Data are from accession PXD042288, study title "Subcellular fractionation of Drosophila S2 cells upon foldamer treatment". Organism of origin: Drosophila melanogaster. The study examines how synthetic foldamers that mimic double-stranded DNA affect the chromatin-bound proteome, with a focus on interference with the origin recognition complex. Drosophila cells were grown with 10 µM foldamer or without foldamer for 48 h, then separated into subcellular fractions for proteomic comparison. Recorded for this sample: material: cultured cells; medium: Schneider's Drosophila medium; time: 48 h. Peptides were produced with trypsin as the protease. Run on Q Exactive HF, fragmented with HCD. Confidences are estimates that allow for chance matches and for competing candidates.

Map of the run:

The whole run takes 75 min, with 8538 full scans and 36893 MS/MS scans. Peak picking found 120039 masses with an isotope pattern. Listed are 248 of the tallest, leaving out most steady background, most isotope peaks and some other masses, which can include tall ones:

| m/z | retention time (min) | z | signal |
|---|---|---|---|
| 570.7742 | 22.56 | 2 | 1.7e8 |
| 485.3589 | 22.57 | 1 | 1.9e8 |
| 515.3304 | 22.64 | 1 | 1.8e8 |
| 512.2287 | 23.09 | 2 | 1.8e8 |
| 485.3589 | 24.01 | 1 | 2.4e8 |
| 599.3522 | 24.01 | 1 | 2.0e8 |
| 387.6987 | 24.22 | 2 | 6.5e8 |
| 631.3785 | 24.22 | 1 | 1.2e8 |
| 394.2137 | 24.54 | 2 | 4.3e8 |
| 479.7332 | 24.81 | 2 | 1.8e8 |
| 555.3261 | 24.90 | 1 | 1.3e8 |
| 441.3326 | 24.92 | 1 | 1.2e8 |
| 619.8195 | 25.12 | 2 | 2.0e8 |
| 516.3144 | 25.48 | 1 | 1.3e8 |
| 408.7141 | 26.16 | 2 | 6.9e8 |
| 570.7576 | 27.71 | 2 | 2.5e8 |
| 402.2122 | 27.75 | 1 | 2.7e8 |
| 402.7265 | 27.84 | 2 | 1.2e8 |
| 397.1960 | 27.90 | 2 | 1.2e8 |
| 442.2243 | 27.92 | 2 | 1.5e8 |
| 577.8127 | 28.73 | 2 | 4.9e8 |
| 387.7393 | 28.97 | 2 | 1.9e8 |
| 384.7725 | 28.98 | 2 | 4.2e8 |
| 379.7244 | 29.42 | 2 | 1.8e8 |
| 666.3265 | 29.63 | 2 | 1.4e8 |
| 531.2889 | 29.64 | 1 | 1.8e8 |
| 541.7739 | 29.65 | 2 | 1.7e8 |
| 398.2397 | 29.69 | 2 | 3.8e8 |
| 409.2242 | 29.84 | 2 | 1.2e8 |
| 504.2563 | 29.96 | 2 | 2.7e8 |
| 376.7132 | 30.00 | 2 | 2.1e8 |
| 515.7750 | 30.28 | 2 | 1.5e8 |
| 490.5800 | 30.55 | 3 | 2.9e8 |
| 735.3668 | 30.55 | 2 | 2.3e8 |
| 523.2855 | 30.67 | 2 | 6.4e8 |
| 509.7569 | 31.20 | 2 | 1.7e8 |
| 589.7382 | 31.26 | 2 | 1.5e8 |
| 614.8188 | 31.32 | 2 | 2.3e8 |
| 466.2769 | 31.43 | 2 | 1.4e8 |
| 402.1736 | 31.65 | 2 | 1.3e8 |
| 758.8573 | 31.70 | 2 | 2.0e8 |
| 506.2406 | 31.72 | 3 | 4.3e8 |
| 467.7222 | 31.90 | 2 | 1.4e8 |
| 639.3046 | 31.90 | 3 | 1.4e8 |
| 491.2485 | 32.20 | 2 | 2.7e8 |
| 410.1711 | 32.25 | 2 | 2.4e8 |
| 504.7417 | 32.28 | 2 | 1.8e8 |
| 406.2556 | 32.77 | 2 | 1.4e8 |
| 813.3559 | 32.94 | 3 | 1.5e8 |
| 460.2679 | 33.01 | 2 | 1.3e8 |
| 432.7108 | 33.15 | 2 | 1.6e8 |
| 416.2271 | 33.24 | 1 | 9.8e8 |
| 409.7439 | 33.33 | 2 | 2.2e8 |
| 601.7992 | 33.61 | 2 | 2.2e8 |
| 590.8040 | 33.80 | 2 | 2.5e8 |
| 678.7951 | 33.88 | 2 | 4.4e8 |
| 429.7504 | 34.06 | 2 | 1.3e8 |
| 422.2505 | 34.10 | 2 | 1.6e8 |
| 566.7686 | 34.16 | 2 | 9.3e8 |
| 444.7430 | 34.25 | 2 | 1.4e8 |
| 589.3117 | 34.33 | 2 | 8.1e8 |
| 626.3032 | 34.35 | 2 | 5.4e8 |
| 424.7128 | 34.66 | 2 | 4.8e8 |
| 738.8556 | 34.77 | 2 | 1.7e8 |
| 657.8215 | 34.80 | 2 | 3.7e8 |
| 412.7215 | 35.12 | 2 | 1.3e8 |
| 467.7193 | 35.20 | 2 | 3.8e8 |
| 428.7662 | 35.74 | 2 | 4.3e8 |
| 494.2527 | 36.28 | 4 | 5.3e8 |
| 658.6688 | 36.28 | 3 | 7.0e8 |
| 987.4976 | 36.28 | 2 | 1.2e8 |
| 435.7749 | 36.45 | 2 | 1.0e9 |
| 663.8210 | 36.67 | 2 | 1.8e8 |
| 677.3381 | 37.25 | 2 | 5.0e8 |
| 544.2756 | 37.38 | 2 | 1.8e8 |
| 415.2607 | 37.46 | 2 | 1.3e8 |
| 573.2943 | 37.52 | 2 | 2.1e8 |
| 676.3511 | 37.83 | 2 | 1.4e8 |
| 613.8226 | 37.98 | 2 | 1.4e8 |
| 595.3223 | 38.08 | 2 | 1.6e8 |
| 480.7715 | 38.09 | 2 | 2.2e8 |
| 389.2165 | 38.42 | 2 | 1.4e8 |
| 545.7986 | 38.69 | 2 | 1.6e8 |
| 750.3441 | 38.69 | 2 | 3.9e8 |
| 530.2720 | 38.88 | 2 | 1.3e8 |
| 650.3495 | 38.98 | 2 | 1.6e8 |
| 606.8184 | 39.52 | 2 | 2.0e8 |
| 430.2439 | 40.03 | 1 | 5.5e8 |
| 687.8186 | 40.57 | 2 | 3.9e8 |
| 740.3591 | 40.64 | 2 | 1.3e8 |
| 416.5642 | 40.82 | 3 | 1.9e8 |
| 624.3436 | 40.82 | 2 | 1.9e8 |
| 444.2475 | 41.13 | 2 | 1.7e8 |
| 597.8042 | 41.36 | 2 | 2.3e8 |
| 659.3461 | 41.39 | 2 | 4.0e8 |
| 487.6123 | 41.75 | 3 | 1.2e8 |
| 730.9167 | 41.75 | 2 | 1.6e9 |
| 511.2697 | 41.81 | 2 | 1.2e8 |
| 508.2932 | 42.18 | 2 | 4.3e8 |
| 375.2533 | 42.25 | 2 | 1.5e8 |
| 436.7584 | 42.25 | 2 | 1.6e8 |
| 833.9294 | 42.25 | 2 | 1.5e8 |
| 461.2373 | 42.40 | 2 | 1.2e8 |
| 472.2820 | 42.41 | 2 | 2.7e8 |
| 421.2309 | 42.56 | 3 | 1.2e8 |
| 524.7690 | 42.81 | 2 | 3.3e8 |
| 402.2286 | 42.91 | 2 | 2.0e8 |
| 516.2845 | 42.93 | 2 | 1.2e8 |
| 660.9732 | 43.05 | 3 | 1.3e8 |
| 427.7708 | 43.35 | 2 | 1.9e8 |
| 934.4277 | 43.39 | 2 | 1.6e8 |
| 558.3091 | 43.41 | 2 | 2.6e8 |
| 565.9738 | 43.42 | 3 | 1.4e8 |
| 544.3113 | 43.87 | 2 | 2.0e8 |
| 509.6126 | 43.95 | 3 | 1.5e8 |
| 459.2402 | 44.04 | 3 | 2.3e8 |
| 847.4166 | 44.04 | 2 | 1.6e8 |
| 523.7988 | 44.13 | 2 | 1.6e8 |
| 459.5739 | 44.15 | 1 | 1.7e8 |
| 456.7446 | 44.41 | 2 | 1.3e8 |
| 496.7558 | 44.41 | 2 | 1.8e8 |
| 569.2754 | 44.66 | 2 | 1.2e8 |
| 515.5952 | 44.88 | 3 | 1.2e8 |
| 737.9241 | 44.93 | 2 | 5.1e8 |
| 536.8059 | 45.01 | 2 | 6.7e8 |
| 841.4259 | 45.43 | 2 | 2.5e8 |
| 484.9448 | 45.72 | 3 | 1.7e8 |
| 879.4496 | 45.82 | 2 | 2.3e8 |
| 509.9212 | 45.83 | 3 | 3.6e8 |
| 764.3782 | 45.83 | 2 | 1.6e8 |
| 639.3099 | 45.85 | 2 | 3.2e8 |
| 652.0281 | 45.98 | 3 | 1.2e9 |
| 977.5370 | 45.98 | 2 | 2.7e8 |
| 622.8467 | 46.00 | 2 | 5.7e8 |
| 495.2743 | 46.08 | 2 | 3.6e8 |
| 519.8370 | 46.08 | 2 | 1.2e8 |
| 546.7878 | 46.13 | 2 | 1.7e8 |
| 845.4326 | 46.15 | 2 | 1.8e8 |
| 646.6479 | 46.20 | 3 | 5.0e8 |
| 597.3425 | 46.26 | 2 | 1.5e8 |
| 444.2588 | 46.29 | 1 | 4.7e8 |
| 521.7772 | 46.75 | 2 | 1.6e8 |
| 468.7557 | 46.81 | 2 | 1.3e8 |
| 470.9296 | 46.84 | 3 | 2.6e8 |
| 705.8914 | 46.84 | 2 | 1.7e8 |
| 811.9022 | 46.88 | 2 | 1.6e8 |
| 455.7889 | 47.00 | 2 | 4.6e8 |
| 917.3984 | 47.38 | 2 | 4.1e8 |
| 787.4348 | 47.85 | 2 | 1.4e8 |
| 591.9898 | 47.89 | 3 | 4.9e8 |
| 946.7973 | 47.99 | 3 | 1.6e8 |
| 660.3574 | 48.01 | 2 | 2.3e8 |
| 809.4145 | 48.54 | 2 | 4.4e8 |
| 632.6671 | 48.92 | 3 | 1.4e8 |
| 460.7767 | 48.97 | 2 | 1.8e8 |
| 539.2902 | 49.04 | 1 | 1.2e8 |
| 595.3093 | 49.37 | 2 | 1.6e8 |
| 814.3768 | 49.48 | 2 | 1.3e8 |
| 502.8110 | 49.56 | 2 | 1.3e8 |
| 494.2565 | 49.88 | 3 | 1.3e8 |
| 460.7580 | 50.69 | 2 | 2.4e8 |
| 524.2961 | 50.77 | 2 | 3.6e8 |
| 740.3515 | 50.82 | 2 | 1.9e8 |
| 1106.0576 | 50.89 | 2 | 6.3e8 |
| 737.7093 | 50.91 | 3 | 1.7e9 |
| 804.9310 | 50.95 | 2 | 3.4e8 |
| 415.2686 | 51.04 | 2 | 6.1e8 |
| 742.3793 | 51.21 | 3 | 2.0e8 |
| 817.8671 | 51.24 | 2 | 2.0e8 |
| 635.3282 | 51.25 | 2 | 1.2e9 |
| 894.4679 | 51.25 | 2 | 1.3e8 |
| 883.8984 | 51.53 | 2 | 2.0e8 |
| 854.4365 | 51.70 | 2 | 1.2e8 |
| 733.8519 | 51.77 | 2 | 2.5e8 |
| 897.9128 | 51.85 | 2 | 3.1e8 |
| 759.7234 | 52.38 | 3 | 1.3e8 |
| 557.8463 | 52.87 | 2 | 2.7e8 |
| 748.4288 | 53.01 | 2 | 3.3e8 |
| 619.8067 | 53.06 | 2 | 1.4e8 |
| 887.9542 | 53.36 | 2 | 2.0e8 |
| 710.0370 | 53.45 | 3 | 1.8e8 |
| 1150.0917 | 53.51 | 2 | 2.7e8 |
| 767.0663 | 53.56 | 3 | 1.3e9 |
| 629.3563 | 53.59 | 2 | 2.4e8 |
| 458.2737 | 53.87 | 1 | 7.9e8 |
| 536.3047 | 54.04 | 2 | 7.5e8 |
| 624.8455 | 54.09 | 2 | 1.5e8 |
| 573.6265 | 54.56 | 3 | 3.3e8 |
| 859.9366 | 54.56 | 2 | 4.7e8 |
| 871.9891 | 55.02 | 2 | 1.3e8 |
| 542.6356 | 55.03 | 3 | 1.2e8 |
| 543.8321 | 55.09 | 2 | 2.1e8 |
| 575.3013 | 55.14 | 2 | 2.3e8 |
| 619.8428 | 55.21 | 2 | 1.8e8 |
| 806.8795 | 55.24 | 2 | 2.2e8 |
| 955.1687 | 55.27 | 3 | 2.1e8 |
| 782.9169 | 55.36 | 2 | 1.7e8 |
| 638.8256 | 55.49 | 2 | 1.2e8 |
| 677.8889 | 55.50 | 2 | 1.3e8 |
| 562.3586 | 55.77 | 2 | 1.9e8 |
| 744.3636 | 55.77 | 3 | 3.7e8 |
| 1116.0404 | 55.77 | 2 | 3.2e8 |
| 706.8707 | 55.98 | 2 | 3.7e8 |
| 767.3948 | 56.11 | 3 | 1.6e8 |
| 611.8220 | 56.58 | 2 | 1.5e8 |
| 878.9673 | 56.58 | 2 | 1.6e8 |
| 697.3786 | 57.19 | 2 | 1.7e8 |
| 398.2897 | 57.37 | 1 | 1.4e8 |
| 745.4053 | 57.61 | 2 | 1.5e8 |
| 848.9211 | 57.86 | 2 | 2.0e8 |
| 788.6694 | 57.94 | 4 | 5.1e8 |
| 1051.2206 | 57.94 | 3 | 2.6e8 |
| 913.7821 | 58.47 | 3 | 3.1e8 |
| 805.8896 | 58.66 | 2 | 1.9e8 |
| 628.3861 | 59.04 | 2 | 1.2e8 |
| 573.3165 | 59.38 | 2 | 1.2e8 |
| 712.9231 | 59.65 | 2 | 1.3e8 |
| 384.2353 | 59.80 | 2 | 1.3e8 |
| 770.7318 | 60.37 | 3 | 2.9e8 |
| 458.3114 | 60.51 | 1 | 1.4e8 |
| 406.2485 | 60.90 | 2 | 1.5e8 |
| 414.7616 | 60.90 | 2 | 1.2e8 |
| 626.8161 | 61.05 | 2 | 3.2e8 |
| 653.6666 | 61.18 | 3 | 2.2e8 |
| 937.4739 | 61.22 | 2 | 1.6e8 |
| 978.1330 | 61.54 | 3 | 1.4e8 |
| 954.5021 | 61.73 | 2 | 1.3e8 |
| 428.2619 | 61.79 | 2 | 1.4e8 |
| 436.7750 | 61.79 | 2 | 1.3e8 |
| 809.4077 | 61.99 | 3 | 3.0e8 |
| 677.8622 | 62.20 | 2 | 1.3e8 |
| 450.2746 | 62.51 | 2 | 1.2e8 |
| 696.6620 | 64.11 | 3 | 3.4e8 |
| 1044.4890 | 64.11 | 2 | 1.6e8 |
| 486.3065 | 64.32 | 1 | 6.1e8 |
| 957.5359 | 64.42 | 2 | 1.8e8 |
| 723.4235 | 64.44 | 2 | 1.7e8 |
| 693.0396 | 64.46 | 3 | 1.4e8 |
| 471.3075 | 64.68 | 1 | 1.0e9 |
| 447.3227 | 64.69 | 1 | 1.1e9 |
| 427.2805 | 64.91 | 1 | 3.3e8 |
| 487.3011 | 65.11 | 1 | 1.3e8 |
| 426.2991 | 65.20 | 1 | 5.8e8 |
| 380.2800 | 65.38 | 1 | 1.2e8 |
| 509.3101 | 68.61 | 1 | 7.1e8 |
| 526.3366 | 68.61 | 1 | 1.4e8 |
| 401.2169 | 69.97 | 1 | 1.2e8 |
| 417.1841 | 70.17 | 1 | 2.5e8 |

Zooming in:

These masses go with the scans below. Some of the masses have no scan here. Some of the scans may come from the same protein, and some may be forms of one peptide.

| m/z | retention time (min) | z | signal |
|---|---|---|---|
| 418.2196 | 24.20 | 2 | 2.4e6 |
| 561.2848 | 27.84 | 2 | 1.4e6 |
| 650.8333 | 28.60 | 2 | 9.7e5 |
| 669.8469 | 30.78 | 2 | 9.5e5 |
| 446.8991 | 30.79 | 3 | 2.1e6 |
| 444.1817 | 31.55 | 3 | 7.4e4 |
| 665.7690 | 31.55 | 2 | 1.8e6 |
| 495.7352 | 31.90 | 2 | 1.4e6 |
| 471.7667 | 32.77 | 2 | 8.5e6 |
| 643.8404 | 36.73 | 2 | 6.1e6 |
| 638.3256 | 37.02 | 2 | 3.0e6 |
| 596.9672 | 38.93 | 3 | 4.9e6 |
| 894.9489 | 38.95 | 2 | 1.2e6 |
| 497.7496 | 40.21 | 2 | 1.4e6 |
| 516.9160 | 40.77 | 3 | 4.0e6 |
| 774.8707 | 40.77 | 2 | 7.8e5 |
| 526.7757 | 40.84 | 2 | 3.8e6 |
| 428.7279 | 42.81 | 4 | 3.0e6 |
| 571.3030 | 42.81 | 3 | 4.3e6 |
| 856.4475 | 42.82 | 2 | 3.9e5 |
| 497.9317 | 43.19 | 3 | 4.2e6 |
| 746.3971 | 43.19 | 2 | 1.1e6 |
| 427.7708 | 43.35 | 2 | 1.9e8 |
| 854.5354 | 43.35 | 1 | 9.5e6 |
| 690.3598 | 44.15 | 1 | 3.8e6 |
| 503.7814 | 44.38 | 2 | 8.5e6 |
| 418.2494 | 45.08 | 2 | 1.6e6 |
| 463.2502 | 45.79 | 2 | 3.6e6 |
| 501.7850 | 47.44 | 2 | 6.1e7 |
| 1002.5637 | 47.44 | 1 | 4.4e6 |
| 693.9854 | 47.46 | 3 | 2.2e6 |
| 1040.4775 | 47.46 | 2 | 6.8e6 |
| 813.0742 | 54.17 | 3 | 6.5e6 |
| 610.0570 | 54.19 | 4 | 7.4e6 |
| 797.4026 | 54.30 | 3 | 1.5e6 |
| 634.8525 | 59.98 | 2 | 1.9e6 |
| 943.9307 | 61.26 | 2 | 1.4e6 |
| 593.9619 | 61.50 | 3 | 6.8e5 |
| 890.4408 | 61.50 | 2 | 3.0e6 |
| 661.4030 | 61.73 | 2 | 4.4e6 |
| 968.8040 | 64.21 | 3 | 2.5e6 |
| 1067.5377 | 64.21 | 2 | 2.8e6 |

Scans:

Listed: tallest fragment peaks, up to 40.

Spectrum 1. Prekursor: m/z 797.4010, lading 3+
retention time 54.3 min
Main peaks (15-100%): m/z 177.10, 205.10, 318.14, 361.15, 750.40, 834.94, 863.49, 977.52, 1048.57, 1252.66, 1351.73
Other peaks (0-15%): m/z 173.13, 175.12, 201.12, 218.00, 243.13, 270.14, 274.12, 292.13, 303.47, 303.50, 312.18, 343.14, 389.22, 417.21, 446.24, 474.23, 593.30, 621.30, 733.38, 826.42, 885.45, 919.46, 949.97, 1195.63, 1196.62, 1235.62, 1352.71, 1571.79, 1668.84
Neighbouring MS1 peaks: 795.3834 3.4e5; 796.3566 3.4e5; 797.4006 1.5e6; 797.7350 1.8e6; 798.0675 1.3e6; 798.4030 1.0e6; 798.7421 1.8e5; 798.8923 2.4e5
Proposed peptide: GFSSIETPGYVGFANLPNQVHR
Confidence: confident
Ion assignments:
173.13  int(SI-CO)
175.12  y1
177.10  a2
201.12  int(SI)
205.10  b2
243.13  int(IE)
274.12  b3-H2O
292.13  b3
312.18  y2
318.14  int(PGY)
361.15  b4-H2O
417.21  int(PGYV)
446.24  int(FANL)
474.23  b5-H2O
621.30  int(PGYVGF)
733.38  y6-NH3
750.40  y6
826.42  y15-NH3++
834.94  y15++
863.49  y7
885.45  y16++
949.97  y17++
977.52  y8
1048.57  y9
1195.63  y10
1235.62  y11-NH3
1252.66  y11
1351.73  y12
1571.79  y14
1668.84  y15

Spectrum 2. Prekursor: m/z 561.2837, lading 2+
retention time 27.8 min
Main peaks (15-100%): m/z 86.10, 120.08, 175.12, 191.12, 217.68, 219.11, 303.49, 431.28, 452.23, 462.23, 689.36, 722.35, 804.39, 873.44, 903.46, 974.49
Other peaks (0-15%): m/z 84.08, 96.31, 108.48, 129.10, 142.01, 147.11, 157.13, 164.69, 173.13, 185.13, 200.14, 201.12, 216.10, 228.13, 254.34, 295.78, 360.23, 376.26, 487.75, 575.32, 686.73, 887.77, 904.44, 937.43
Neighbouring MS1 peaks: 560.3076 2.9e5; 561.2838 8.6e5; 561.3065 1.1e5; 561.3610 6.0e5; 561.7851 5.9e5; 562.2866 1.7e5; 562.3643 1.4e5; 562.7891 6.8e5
Proposed peptide: FAVDEEAGKR
Confidence: confident
Ion assignments:
84.08  imm(K-NH3)
120.08  imm(F)
175.12  y1
191.12  a2
219.11  b2
360.23  y3
431.28  y4
452.23  y8++
487.75  y9++
689.36  y6
804.39  y7
903.46  y8
974.49  y9

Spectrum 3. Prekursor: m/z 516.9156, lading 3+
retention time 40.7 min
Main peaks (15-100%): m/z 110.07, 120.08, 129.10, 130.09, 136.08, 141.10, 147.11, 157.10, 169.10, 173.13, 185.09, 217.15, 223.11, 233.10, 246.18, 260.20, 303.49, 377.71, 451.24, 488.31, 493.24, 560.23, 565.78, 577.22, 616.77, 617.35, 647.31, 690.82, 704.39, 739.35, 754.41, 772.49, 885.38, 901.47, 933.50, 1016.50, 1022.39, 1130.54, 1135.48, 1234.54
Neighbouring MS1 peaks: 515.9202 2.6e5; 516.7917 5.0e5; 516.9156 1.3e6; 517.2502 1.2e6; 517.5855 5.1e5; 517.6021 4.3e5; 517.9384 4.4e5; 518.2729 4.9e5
Proposed peptide: APSYNDFHEELVK
Confidence: confident
Ion assignments:
110.07  imm(H)
120.08  imm(F)
129.10  y1-H2O
130.09  y1-NH3
136.08  imm(Y)
141.10  a2
147.11  y1
157.10  int(PS-CO)
169.10  b2
185.09  int(PS)
246.18  y2
377.71  y6++
451.24  y7++
488.31  y4
493.24  y12+++
565.78  y9++
577.22  int(PSYND)
617.35  y5
647.31  y10++
690.82  y11++
739.35  y12++
754.41  y6
901.47  y7
1016.50  y8
1130.54  y9

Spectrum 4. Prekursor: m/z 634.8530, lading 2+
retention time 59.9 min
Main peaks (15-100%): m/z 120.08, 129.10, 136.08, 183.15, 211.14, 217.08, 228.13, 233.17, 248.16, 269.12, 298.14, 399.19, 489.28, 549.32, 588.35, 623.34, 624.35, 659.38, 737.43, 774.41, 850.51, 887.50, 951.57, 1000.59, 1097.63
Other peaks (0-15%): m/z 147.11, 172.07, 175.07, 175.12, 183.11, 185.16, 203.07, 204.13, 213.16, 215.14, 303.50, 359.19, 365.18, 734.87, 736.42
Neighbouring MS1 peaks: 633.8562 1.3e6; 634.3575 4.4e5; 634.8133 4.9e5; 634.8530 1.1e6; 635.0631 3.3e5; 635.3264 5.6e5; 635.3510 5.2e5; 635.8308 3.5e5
Proposed peptide: GNPLLDAVNSLR
Confidence: confident
Ion assignments:
172.07  b2
175.12  y1
183.15  int(PL-CO)
211.14  int(PL)
269.12  b3
365.18  b4-NH3
489.28  y4
549.32  y10++
588.35  y5
659.38  y6
774.41  y7
887.50  y8
1000.59  y9
1097.63  y10

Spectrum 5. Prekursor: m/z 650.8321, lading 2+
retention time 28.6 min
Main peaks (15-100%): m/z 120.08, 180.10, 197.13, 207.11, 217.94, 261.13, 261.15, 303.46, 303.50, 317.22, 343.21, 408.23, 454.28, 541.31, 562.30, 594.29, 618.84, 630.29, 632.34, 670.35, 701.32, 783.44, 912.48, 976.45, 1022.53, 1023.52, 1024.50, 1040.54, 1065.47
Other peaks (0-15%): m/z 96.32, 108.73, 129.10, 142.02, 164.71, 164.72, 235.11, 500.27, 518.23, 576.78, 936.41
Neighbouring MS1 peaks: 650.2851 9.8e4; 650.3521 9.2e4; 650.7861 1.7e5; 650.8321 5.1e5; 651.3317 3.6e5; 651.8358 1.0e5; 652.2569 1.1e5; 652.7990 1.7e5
Proposed peptide: IM[+15.9949]QEIESHGIK
Confidence: confident
Ion assignments:
129.10  y1-H2O
197.13  b2-CH4SO
261.13  b2
317.22  y3
454.28  y4
518.23  b4
541.31  y5
562.30  y10-CH4SO++
594.29  y10++
618.84  prec-CH4SO++
670.35  y6
783.44  y7
912.48  y8
1022.53  y9-H2O
1023.52  y9-NH3
1040.54  y9

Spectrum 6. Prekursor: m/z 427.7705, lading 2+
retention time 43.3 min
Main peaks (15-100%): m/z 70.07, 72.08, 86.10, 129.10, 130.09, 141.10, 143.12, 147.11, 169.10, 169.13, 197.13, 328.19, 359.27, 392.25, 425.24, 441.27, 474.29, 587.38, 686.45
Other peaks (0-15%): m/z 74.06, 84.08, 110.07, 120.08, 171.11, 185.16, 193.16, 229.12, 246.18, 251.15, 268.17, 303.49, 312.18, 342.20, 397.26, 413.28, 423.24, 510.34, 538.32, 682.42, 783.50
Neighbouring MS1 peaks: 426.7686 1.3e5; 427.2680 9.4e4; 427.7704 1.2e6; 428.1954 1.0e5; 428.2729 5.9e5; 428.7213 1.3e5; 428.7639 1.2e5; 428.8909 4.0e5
Proposed peptide: APVIDLVK
Confidence: confident
Ion assignments:
70.07  imm(P)
72.08  imm(V)
84.08  imm(K-NH3)
86.10  imm(L/I)
129.10  y1-H2O
130.09  y1-NH3
141.10  a2
147.11  y1
169.10  b2
169.13  int(PV-CO)
197.13  int(PV)
229.12  int(ID)
246.18  y2
268.17  b3
328.19  int(VID)
342.20  int(IDL)
359.27  y3
392.25  y7++
425.24  int(PVID)
441.27  int(VIDL)
474.29  y4
538.32  int(PVIDL)
587.38  y5
686.45  y6
783.50  y7

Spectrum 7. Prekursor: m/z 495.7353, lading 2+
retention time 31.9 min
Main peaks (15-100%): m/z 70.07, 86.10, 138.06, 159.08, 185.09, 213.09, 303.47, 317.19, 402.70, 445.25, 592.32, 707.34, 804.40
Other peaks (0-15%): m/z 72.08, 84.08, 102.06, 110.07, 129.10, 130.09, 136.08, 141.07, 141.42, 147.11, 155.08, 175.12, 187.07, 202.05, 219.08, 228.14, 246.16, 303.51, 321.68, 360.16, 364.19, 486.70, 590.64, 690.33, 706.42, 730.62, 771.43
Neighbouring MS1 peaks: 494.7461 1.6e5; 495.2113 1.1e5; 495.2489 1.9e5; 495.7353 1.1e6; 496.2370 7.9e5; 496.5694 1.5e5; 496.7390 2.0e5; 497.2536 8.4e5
Proposed peptide: DAPDFQAAR
Confidence: confident
Ion assignments:
70.07  imm(P)
159.08  a2
175.12  y1
185.09  int(PD-CO)
187.07  b2
213.09  int(PD)
246.16  y2
317.19  y3
402.70  y7++
445.25  y4
592.32  y5
690.33  y6-NH3
707.34  y6
804.40  y7

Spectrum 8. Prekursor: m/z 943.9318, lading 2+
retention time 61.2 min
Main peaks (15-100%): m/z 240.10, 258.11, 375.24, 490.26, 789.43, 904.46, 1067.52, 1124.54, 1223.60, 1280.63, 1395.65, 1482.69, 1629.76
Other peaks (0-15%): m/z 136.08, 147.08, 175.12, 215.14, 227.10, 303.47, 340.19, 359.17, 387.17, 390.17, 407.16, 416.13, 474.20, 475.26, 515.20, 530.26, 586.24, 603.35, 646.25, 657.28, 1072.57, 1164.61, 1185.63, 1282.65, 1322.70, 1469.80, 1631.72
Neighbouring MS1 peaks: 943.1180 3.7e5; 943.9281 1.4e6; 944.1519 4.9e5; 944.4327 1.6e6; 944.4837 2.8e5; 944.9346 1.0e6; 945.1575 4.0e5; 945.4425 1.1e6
Proposed peptide: EQFSDGVGYDWIDSIR
Confidence: confident
Ion assignments:
136.08  imm(Y)
175.12  y1
240.10  b2-H2O
258.11  b2
375.24  y3
387.17  b3-H2O
407.16  int(FSDG)
474.20  b4-H2O
490.26  y4
603.35  y5
646.25  b6-H2O
789.43  y6
904.46  y7
1067.52  y8
1124.54  y9
1223.60  y10
1280.63  y11
1395.65  y12
1482.69  y13
1629.76  y14

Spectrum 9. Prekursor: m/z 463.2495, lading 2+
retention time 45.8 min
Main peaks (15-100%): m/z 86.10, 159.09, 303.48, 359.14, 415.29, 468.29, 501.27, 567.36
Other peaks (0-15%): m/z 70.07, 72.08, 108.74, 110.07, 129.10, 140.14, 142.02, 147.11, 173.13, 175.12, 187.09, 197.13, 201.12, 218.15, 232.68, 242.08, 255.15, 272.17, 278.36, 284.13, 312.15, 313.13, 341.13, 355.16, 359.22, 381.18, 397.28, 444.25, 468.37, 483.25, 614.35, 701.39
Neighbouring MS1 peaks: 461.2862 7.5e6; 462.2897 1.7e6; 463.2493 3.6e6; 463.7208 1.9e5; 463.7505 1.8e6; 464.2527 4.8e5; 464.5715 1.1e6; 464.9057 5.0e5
Proposed peptide: [-17.0265]-QISLGPEAK
Confidence: probable
Ion assignments:
70.07  imm(P)
86.10  imm(L/I)
129.10  y1-H2O
147.11  y1
197.13  a2
201.12  y2-NH3
218.15  y2
284.13  int(GPE)
312.15  b3
355.16  int(GPEA)
444.25  y4
501.27  y5
614.35  y6
701.39  y7

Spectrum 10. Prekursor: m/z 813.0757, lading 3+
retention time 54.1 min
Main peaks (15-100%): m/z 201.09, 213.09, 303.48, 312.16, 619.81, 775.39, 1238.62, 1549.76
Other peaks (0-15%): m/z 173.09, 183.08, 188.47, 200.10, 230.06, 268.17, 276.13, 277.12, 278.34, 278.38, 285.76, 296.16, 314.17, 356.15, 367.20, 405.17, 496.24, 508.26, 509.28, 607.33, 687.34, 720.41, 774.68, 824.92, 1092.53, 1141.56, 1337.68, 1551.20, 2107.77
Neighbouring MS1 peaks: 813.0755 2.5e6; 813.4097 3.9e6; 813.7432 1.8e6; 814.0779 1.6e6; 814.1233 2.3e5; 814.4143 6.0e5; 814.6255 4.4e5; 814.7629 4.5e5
Proposed peptide: EAIAQFEVPDVPEEYIVHSHK
Confidence: confident
Ion assignments:
173.09  a2
183.08  b2-H2O
200.10  int(AQ)
201.09  b2
213.09  int(PD)
277.12  int(FE)
296.16  b3-H2O
312.16  int(VPD)
314.17  b3
356.15  int(PEE)
367.20  b4-H2O
496.24  b5-NH3
508.26  y4
607.33  y5
619.81  y10++
720.41  y6
775.39  y13++
824.92  y14++
1141.56  y9
1238.62  y10
1337.68  y11
1549.76  y13

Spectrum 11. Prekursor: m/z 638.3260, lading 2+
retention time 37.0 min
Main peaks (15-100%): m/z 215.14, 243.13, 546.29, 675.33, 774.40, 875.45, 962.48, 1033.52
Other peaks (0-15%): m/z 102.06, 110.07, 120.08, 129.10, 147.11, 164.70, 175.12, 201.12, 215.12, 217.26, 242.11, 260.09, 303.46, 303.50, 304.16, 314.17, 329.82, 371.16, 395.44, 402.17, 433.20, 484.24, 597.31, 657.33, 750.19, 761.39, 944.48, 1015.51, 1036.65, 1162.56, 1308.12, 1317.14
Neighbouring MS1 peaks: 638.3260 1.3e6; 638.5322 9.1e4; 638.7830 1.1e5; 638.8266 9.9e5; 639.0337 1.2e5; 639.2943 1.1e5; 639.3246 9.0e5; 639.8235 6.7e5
Proposed peptide: LEASTVEIEER
Confidence: confident
Ion assignments:
102.06  imm(E)
175.12  y1
201.12  int(TV)
215.14  a2
243.13  b2
304.16  y2
314.17  b3
433.20  y3
484.24  b5-H2O
546.29  y4
657.33  y5-H2O
675.33  y5
774.40  y6
875.45  y7
944.48  y8-H2O
962.48  y8
1015.51  y9-H2O
1033.52  y9
1162.56  y10

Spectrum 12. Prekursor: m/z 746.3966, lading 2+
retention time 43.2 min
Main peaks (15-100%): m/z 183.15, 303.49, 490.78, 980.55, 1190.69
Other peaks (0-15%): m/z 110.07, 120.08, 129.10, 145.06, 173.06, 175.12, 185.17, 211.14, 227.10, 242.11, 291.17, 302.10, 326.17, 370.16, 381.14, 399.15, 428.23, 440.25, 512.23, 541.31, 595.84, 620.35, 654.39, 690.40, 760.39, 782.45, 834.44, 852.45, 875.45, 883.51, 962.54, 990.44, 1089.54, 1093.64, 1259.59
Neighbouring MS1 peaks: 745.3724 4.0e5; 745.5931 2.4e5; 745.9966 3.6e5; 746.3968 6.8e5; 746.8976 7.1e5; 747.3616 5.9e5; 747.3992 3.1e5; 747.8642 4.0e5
Proposed peptide: DGEPIPTQILHGSK
Confidence: confident
Ion assignments:
110.07  imm(H)
129.10  y1-H2O
145.06  a2
173.06  b2
183.15  int(PI-CO)
211.14  int(PI)
227.10  int(EP)
291.17  y3
302.10  b3
381.14  b4-H2O
399.15  b4
428.23  y4
440.25  int(IPTQ)
490.78  y9++
512.23  b5
541.31  y5
595.84  y11++
654.39  y6
690.40  int(PTQILH)
782.45  y7
883.51  y8
962.54  y9-H2O
980.55  y9
1093.64  y10
1190.69  y11

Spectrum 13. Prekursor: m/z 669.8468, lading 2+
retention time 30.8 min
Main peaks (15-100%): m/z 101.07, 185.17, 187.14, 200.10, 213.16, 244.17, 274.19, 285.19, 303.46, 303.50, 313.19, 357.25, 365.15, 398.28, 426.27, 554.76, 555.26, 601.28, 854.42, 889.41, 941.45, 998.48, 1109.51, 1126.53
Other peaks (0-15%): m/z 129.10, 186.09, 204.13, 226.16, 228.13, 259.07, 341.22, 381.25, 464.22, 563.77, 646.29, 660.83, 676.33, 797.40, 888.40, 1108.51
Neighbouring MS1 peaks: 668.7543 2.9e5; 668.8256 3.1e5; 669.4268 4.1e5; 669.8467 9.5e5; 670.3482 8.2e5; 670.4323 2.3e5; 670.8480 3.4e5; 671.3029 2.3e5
Proposed peptide: LVQGSGPVHVC[+58.0055]GK
Confidence: probable
Ion assignments:
101.07  imm(Q)
129.10  y1-H2O
185.17  a2
186.09  int(QG)
204.13  y2
213.16  b2
228.13  int(VQ)
341.22  b3
365.15  y3
464.22  y4
554.76  y11-H2O++
555.26  y11-NH3++
563.77  y11++
601.28  y5
797.40  y7
854.42  y8
941.45  y9
998.48  y10
1109.51  y11-NH3
1126.53  y11

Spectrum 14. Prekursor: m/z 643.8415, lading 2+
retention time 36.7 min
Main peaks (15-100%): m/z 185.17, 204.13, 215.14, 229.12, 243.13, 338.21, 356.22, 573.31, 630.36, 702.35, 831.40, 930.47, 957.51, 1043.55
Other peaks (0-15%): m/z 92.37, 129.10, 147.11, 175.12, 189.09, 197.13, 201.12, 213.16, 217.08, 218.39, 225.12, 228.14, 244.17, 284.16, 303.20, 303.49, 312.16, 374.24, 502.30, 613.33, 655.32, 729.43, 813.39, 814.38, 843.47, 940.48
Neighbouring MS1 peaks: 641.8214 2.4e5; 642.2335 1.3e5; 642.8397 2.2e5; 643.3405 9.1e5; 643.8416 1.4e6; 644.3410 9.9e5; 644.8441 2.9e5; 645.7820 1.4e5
Proposed peptide: DTINNVQQAVGK
Confidence: confident
Ion assignments:
129.10  y1-H2O
147.11  y1
189.09  a2
204.13  y2
217.08  b2
228.14  int(AVG)
303.20  y3
312.16  b3-H2O
374.24  y4
502.30  y5
613.33  y6-NH3
630.36  y6
729.43  y7
843.47  y8
940.48  y9-NH3
957.51  y9

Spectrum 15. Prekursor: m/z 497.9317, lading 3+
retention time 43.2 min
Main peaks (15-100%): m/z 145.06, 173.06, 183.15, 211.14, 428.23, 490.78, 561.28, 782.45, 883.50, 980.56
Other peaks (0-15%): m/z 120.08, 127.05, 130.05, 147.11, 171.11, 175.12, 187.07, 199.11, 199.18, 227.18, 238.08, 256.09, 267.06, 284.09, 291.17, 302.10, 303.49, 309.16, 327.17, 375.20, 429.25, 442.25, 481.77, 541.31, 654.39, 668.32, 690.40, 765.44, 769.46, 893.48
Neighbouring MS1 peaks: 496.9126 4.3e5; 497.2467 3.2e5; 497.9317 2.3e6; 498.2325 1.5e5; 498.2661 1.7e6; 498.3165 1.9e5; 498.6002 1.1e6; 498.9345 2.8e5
The same neutral mass as scan 12, in a different charge state and at about the same time. The peaks in common include that scan's y3, y4, y5, y6, y7, y8, y9 and y9++.
Proposed peptide: DGEPIPTQILHGSK
Confidence: confident
Ion assignments:
145.06  a2
147.11  y1
171.11  int(PT-CO)
173.06  b2
183.15  int(PI-CO)
187.07  int(GE)
199.11  int(PT)
199.18  int(IL-CO)
211.14  int(PI)
227.18  int(IL)
284.09  b3-H2O
291.17  y3
302.10  b3
309.16  int(PTQ-H2O)
327.17  int(PTQ)
428.23  y4
442.25  y8++
481.77  y9-H2O++
490.78  y9++
541.31  y5
654.39  y6
690.40  int(PTQILH)
782.45  y7
883.50  y8
980.56  y9

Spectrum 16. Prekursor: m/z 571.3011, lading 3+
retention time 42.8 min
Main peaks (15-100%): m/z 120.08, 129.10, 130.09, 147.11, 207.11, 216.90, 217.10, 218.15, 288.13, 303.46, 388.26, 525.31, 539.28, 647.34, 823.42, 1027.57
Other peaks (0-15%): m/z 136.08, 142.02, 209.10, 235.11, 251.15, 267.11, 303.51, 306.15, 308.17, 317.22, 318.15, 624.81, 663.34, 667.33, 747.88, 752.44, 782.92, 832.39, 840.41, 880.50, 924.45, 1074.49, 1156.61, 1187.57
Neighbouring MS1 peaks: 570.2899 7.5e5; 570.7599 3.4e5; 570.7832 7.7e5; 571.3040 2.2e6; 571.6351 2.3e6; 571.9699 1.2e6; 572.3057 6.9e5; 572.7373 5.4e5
Proposed peptide: FSAIHEFQNLHAVAK
Confidence: confident
Ion assignments:
120.08  imm(F)
129.10  y1-H2O
130.09  y1-NH3
147.11  y1
207.11  a2
209.10  int(HA)
217.10  b2-H2O
218.15  y2
235.11  b2
251.15  int(IH)
267.11  int(HE)
288.13  b3-H2O
306.15  b3
308.17  int(HAV)
317.22  y3
388.26  y4
525.31  y5
647.34  y11++
667.33  b6-H2O
747.88  b13++
752.44  y7
782.92  y14++
832.39  b7
880.50  y8
1027.57  y9
1074.49  b9
1156.61  y10
1187.57  b10

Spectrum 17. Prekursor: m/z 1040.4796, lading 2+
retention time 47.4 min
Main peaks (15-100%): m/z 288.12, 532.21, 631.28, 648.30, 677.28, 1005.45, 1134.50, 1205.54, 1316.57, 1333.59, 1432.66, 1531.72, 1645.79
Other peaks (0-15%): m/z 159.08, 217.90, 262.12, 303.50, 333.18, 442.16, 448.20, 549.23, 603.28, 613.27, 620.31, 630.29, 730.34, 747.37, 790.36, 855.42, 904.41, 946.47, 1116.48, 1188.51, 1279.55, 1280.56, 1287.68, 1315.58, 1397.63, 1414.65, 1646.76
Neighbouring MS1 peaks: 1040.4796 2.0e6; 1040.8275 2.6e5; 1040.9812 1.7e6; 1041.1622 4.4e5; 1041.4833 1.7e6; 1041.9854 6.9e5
Proposed peptide: TGEFNVVQAETNINDDGEK
Confidence: confident
Ion assignments:
159.08  b2
262.12  int(FN)
288.12  b3
333.18  y3
448.20  y4
532.21  b5-NH3
549.23  b5
620.31  a6
630.29  b6-H2O
631.28  b6-NH3
648.30  b6
677.28  y6
730.34  b7-NH3
747.37  b7
790.36  y7
904.41  y8
946.47  b9
1005.45  y9
1116.48  y10-H2O
1134.50  y10
1188.51  y11-NH3
1205.54  y11
1315.58  y12-H2O
1316.57  y12-NH3
1333.59  y12
1414.65  y13-H2O
1432.66  y13
1531.72  y14
1645.79  y15

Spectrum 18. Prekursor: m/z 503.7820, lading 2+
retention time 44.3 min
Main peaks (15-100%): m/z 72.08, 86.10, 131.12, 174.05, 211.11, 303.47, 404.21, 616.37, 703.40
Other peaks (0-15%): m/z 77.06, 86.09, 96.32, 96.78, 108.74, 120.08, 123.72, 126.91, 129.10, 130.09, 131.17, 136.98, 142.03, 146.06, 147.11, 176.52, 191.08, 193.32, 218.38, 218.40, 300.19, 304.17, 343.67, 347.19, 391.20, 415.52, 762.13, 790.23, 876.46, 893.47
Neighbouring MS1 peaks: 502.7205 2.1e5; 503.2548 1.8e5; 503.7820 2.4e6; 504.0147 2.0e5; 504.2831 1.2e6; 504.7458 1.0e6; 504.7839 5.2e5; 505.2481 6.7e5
Proposed peptide: LW[+3.9949]SLVGAEK
Confidence: probable
Ion assignments:
72.08  imm(V)
86.10  imm(L/I)
129.10  y1-H2O
130.09  y1-NH3
147.11  y1
300.19  int(SLV)
304.17  b2
347.19  y3
391.20  b3
404.21  y4
616.37  y6
703.40  y7
893.47  y8

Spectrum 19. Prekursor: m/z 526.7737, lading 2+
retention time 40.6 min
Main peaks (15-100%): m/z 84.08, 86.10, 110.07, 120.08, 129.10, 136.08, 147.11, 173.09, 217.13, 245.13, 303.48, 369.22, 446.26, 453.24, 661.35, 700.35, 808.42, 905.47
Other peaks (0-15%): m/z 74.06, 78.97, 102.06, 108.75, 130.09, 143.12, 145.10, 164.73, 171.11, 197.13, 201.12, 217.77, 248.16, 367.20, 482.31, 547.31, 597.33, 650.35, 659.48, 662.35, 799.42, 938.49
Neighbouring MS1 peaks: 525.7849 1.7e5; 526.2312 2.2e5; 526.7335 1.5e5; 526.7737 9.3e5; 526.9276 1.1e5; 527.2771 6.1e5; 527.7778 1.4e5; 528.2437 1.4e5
Proposed peptide: FPFNTPTTK
Confidence: confident
Ion assignments:
74.06  imm(T)
84.08  imm(K-NH3)
120.08  imm(F)
129.10  y1-H2O
130.09  y1-NH3
147.11  y1
217.13  a2
245.13  b2
248.16  y2
446.26  y4
453.24  y8++
547.31  y5
661.35  y6
808.42  y7
905.47  y8

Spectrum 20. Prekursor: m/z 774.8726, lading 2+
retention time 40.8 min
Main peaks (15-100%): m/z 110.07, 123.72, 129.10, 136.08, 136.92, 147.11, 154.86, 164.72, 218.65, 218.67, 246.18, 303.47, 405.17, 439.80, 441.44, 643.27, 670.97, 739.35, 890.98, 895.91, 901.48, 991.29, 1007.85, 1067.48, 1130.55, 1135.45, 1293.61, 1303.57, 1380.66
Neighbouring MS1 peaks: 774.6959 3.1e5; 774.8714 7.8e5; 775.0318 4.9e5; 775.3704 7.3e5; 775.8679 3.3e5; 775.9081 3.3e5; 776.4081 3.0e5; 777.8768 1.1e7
Same neutral mass as scan 3, in a different charge state and at about the same time. The peaks in common include scan 3's y1, y2, y7, y9 and y12++.
Proposed peptide: APSYNDFHEELVK
Confidence: confident
Ion assignments:
110.07  imm(H)
129.10  y1-H2O
136.08  imm(Y)
147.11  y1
246.18  y2
643.27  b11-H2O++
739.35  y12++
901.48  y7
1130.55  y9
1293.61  y10
1303.57  b11
1380.66  y11

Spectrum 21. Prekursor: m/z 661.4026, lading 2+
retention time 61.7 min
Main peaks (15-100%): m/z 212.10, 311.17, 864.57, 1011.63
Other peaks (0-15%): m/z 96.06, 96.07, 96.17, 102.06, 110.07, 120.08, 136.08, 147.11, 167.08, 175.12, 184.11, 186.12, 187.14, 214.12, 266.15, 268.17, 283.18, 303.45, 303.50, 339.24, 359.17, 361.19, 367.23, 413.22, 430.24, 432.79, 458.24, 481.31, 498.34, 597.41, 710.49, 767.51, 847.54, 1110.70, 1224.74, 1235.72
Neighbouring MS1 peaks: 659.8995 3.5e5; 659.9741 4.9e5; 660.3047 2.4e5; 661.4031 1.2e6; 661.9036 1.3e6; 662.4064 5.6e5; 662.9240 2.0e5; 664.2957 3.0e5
Proposed peptide: unknown

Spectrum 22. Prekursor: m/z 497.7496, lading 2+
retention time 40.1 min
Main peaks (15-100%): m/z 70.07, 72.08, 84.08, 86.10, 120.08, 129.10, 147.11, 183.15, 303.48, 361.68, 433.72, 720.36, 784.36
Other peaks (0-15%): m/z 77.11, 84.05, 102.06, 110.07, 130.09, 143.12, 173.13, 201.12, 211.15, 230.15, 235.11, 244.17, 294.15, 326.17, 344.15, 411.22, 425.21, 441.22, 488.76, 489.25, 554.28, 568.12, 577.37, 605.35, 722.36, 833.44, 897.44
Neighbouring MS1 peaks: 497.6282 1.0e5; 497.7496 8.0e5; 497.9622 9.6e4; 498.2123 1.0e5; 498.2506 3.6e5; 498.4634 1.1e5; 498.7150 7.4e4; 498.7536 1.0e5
Proposed peptide: PLDVEFM[+15.9949]K
Confidence: confident
Ion assignments:
70.07  imm(P)
72.08  imm(V)
84.05  imm(E-H2O)
84.08  imm(K-NH3)
86.10  imm(L/I)
102.06  imm(E)
120.08  imm(F)
129.10  y1-H2O
130.09  y1-NH3
147.11  y1
183.15  a2
211.15  b2
230.15  y2-CH4SO
294.15  y2
326.17  b3
344.15  int(DVE)
441.22  y3
554.28  b5
720.36  y6-CH4SO
784.36  y6
833.44  y7-CH4SO
897.44  y7

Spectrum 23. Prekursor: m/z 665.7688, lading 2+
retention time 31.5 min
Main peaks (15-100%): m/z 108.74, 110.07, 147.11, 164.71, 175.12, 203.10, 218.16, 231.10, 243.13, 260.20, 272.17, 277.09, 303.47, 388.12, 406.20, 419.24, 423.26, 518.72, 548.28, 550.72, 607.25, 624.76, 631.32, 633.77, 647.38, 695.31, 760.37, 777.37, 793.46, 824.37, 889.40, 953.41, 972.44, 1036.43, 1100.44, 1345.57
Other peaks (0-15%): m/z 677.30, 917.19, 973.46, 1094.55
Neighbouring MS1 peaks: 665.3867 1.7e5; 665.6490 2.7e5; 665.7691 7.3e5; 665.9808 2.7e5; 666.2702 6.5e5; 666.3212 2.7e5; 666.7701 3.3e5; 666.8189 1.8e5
Proposed peptide: TEM[+15.9949]EEM[+15.9949]EFPR
Confidence: confident
Ion assignments:
175.12  y1
203.10  a2
231.10  b2
272.17  y2
277.09  int(EM[+15.9949])
419.24  y3
518.72  y8-CH4SO++
548.28  y4
550.72  y8++
631.32  y5-CH4SO
633.77  prec-CH4SO++
677.30  y5-H2O
695.31  y5
760.37  y6-CH4SO
824.37  y6
889.40  y7-CH4SO
953.41  y7
1036.43  y8-CH4SO
1100.44  y8

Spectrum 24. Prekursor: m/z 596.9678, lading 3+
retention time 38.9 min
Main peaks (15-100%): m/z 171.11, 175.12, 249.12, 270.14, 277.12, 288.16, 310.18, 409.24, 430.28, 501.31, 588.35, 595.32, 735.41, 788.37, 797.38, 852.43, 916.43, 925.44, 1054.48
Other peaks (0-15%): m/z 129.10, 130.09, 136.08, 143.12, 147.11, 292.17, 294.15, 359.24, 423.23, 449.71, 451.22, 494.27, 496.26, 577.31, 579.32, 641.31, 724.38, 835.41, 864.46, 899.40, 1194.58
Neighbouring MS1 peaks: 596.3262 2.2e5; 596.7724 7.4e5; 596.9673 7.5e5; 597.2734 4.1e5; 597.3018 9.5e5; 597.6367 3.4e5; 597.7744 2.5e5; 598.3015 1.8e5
Proposed peptide: VATSHVSDQEFSAAALR
Confidence: confident
Ion assignments:
143.12  a2
171.11  b2
175.12  y1
249.12  int(EF-CO)
277.12  int(EF)
359.24  y3
430.28  y4
496.26  b5
501.31  y5
577.31  b6-H2O
588.35  y6
595.32  b6
735.41  y7
797.38  b8
864.46  y8
925.44  b9
1054.48  b10
1194.58  y11

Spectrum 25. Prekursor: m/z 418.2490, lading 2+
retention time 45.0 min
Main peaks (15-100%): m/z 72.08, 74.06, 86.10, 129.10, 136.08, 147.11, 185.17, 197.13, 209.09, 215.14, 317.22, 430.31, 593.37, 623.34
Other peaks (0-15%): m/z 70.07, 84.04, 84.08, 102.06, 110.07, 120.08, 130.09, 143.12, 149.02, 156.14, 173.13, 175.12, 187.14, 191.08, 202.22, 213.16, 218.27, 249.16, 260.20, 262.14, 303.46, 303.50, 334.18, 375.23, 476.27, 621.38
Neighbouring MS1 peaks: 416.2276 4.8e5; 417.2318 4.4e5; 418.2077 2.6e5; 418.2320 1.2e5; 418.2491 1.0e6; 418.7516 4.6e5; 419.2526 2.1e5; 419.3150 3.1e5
Proposed peptide: VLFTLDK
Confidence: probable
Alternative assignments: ELYLGLK, unlikely
Different peptides fit this precursor.
Ion assignments (best match):
72.08  imm(V)
74.06  imm(T)
84.08  imm(K-NH3)
86.10  imm(L/I)
120.08  imm(F)
129.10  y1-H2O
130.09  y1-NH3
147.11  y1
185.17  a2
187.14  int(TL-CO)
197.13  int(TL-H2O)
213.16  b2
215.14  int(TL)
262.14  y2
375.23  y3
476.27  y4
623.34  y5

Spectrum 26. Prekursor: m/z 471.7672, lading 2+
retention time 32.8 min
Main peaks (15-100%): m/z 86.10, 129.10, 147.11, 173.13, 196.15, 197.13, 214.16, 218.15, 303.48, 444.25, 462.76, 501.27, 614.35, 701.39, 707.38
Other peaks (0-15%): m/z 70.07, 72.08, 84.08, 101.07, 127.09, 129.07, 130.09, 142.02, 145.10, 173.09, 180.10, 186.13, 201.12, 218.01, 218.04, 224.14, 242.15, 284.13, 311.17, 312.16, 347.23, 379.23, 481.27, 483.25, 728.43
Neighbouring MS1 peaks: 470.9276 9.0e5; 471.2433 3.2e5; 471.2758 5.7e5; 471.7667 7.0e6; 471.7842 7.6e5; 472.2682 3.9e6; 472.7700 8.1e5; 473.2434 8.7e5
Compared with scan 9, this peptide measures about 17.04 Da heavier. The peaks in common include that scan's y1, y2, y4, y5, y6 and y7.
Proposed peptide: QISLGPEAK
Confidence: confident
Ion assignments:
70.07  imm(P)
84.08  imm(K-NH3)
86.10  imm(L/I)
101.07  a1
129.10  y1-H2O
130.09  y1-NH3
147.11  y1
201.12  y2-NH3
214.16  a2
218.15  y2
224.14  b2-H2O
242.15  b2
284.13  int(GPE)
311.17  b3-H2O
312.16  b3-NH3
444.25  y4
462.76  prec-H2O++
481.27  b5-H2O
483.25  y5-H2O
501.27  y5
614.35  y6
701.39  y7
707.38  b7-H2O

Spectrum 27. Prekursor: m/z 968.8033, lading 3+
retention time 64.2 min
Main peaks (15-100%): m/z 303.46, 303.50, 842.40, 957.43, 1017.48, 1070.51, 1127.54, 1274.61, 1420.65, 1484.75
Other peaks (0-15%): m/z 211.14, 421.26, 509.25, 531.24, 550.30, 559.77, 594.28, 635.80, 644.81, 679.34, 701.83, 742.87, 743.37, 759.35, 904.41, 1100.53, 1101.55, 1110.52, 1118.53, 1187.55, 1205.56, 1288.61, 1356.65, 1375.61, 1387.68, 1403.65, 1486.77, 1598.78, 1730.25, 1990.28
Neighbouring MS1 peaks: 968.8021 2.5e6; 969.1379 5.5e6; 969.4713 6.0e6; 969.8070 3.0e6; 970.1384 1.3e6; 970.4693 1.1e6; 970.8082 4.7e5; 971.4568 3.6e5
Proposed peptide: M[+15.9949]VFHPEFLTSTNPLFGIDYEEFVR
Confidence: confident
Ion assignments:
211.14  int(PL)
421.26  y3
509.25  b8++
531.24  b4
550.30  y4
559.77  b9++
594.28  b10-H2O++
644.81  b11-H2O++
679.34  y5
701.83  b12-H2O++
742.87  y12++
743.37  y12++ M+1
759.35  b13++
842.40  y6
904.41  b7
957.43  y7
1017.48  b8
1070.51  y8
1100.53  b9-H2O
1110.52  y9-NH3
1118.53  b9
1127.54  y9
1187.55  b10-H2O
1205.56  b10
1274.61  y10
1288.61  b11-H2O
1356.65  b23-H2O++
1387.68  y11
1403.65  b12-NH3
1420.65  b12
1484.75  y12
1598.78  y13

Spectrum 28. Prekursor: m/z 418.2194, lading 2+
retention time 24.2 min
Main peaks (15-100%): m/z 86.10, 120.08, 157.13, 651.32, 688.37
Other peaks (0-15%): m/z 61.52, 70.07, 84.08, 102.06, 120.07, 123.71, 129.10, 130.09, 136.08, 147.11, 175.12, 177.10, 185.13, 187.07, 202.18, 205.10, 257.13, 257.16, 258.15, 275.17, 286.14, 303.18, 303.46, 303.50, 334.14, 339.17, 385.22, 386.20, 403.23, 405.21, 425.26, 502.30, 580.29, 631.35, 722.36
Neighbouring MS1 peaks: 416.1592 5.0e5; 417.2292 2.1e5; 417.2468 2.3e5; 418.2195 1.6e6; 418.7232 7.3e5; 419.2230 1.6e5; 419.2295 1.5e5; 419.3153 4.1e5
Proposed peptide: FGEVQQK
Confidence: confident
Ion assignments:
84.08  imm(K-NH3)
102.06  imm(E)
120.08  imm(F)
129.10  y1-H2O
130.09  y1-NH3
147.11  y1
177.10  a2
187.07  int(GE)
205.10  b2
257.13  int(QQ)
257.16  y2-H2O
258.15  y2-NH3
275.17  y2
286.14  int(GEV)
334.14  b3
385.22  y3-H2O
386.20  y3-NH3
403.23  y3
502.30  y4
631.35  y5
688.37  y6

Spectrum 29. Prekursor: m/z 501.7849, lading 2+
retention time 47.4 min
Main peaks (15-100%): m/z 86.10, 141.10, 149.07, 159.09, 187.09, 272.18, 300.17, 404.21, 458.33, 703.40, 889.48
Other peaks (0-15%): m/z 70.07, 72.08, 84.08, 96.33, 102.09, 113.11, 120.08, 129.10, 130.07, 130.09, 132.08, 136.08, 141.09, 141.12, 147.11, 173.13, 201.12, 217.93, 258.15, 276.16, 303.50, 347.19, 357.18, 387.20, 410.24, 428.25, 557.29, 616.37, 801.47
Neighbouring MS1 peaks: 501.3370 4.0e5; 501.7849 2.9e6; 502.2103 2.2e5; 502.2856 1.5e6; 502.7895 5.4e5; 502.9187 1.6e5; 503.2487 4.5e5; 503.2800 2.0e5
Against scan 18, the neutral mass is about 3.99 Da lighter. The peaks in common include scan 18's y1, y3, y4, y6 and y7. Shifted by that mass: that scan's b2 to 300.17, b3 to 387.20, y8 to 889.48.
Proposed peptide: LWSLVGAEK
Confidence: confident
Ion assignments:
72.08  imm(V)
84.08  imm(K-NH3)
86.10  imm(L/I)
129.10  y1-H2O
130.09  y1-NH3
147.11  y1
159.09  imm(W)
173.13  int(SL-CO)
201.12  int(SL)
258.15  y2-H2O
272.18  a2
276.16  y2
300.17  b2
347.19  y3
357.18  int(VGAE)
387.20  b3
404.21  y4
616.37  y6
703.40  y7
889.48  y8

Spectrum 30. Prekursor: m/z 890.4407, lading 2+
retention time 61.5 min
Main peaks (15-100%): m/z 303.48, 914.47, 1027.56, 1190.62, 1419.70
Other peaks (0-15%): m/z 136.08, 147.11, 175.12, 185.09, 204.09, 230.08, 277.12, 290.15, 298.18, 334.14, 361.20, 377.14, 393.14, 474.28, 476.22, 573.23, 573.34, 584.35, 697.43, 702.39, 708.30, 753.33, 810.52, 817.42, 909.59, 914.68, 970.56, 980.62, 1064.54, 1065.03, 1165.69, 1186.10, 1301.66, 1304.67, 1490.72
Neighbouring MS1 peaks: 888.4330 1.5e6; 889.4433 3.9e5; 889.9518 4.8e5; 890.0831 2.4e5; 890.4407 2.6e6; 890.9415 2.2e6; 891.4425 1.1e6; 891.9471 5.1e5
Proposed peptide: AAFADNYLPDEVLWR
Confidence: confident
Ion assignments:
136.08  imm(Y)
175.12  y1
230.08  int(DN)
290.15  b3
334.14  int(FAD)
361.20  y2
393.14  int(DNY)
474.28  y3
476.22  b5
573.23  b6-NH3
573.34  y4
702.39  y5
753.33  b7
817.42  y6
914.47  y7
1027.56  y8
1190.62  y9
1304.67  y10
1419.70  b13
1490.72  y12

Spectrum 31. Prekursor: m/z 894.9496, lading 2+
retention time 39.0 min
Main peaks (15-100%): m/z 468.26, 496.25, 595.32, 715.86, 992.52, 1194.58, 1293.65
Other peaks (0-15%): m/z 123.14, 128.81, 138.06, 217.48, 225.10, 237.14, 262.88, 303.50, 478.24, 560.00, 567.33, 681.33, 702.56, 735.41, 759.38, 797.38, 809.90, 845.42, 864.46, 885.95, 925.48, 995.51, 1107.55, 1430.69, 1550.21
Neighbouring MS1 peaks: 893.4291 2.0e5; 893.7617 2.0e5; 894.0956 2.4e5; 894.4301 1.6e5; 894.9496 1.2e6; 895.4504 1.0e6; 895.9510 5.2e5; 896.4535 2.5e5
Same neutral mass as scan 24, in a different charge state and at about the same time. Shared peaks include scan 24's b5, b6, b8, y7, y8 and y11.
Proposed peptide: VATSHVSDQEFSAAALR
Confidence: confident
Ion assignments:
225.10  int(SH)
237.14  int(HV)
468.26  a5
478.24  b5-H2O
496.25  b5
567.33  a6
595.32  b6
715.86  y13++
735.41  y7
759.38  y14++
797.38  b8
809.90  y15++
845.42  y16++
864.46  y8
885.95  prec-H2O++
992.52  y9
1107.55  y10
1194.58  y11
1293.65  y12
1430.69  y13

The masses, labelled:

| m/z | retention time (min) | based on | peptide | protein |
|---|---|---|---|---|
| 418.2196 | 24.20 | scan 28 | FGEVQQK | AsnS |
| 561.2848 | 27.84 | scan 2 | FAVDEEAGKR | Glys |
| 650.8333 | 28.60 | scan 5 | IM[+15.9949]QEIESHGIK | Septin1 |
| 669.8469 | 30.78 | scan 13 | LVQGSGPVHVC[+58.0055]GK | Nph |
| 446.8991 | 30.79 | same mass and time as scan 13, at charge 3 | LVQGSGPVHVC[+58.0055]GK | Nph |
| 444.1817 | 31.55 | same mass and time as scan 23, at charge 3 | TEM[+15.9949]EEM[+15.9949]EFPR | Glys |
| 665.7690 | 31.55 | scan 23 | TEM[+15.9949]EEM[+15.9949]EFPR | Glys |
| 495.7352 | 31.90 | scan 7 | DAPDFQAAR | AsnS |
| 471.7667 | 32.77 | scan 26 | QISLGPEAK | Nph |
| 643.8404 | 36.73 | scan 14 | DTINNVQQAVGK | Glys |
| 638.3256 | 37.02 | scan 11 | LEASTVEIEER | Septin1 |
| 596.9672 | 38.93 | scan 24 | VATSHVSDQEFSAAALR | AsnS |
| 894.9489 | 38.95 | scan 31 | VATSHVSDQEFSAAALR | AsnS |
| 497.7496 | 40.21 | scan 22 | PLDVEFM[+15.9949]K | Septin1 |
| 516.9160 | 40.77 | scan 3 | APSYNDFHEELVK | AsnS |
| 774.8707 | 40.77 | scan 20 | APSYNDFHEELVK | AsnS |
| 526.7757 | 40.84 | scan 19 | FPFNTPTTK | AsnS |
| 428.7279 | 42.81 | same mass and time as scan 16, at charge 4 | FSAIHEFQNLHAVAK | Glys |
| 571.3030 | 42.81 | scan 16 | FSAIHEFQNLHAVAK | Glys |
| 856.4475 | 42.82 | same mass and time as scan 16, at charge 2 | FSAIHEFQNLHAVAK | Glys |
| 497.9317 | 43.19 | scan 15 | DGEPIPTQILHGSK | AsnS |
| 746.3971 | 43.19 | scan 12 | DGEPIPTQILHGSK | AsnS |
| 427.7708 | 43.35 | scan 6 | APVIDLVK | RpL27A |
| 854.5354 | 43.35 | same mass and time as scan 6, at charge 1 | APVIDLVK | RpL27A |
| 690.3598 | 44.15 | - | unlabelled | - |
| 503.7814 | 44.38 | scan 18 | LW[+3.9949]SLVGAEK | RpL27A |
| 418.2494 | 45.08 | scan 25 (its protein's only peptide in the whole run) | VLFTLDK | RING-type E3 ubiquitin transferase (Q8IGT4) (rests on one peptide) |
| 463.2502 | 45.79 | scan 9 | [-17.0265]-QISLGPEAK | Nph |
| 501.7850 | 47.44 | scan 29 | LWSLVGAEK | RpL27A |
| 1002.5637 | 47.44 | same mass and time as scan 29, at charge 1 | LWSLVGAEK | RpL27A |
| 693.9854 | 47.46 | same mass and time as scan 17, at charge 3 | TGEFNVVQAETNINDDGEK | Nph |
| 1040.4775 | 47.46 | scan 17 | TGEFNVVQAETNINDDGEK | Nph |
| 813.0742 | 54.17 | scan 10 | EAIAQFEVPDVPEEYIVHSHK | Nph |
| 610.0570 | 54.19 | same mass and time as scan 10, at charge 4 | EAIAQFEVPDVPEEYIVHSHK | Nph |
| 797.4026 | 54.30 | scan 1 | GFSSIETPGYVGFANLPNQVHR | Septin1 |
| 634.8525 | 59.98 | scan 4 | GNPLLDAVNSLR | Glys |
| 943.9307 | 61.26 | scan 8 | EQFSDGVGYDWIDSIR | AsnS |
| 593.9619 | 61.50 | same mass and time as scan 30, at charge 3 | AAFADNYLPDEVLWR | AsnS |
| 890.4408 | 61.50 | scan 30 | AAFADNYLPDEVLWR | AsnS |
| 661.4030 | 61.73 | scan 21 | unlabelled | - |
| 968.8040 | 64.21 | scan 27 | M[+15.9949]VFHPEFLTSTNPLFGIDYEEFVR | Glys |
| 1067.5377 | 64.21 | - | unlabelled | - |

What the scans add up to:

- Scans 1, 5, 11 and 22: 4 peptides of Septin-1 (Septin1, P42207). These scans cover residues 6-27, 79-89, 160-167 and 197-207 of its 361 residues.
- Scans 2, 4, 14, 16, 23 and 27: 6 peptides of Glycogen [starch] synthase (Glys, Q9VFC8). These scans cover residues 97-118, 258-267, 318-332, 422-433 and 506-529 of its 709 residues.
- Scans 3, 7, 8, 12, 15, 19, 20, 24, 28, 30 and 31: 8 peptides of Asparagine synthetase [glutamine-hydrolyzing] (AsnS, Q7KTW9). These scans cover residues 11-24, 282-290, 369-381, 434-440, 449-463, 466-481 and 483-508 of its 558 residues.
- Scans 6, 18 and 29: 2 peptides of Large ribosomal subunit protein uL15 (RpL27A, P41092). These scans cover residues 79-87 and 99-106 of its 149 residues.
- Scans 9, 10, 13, 17 and 26: 4 peptides of GEO09167p1 (Nph, Q9VAC4). These scans cover residues 15-35, 40-67 and 100-112 of its 156 residues.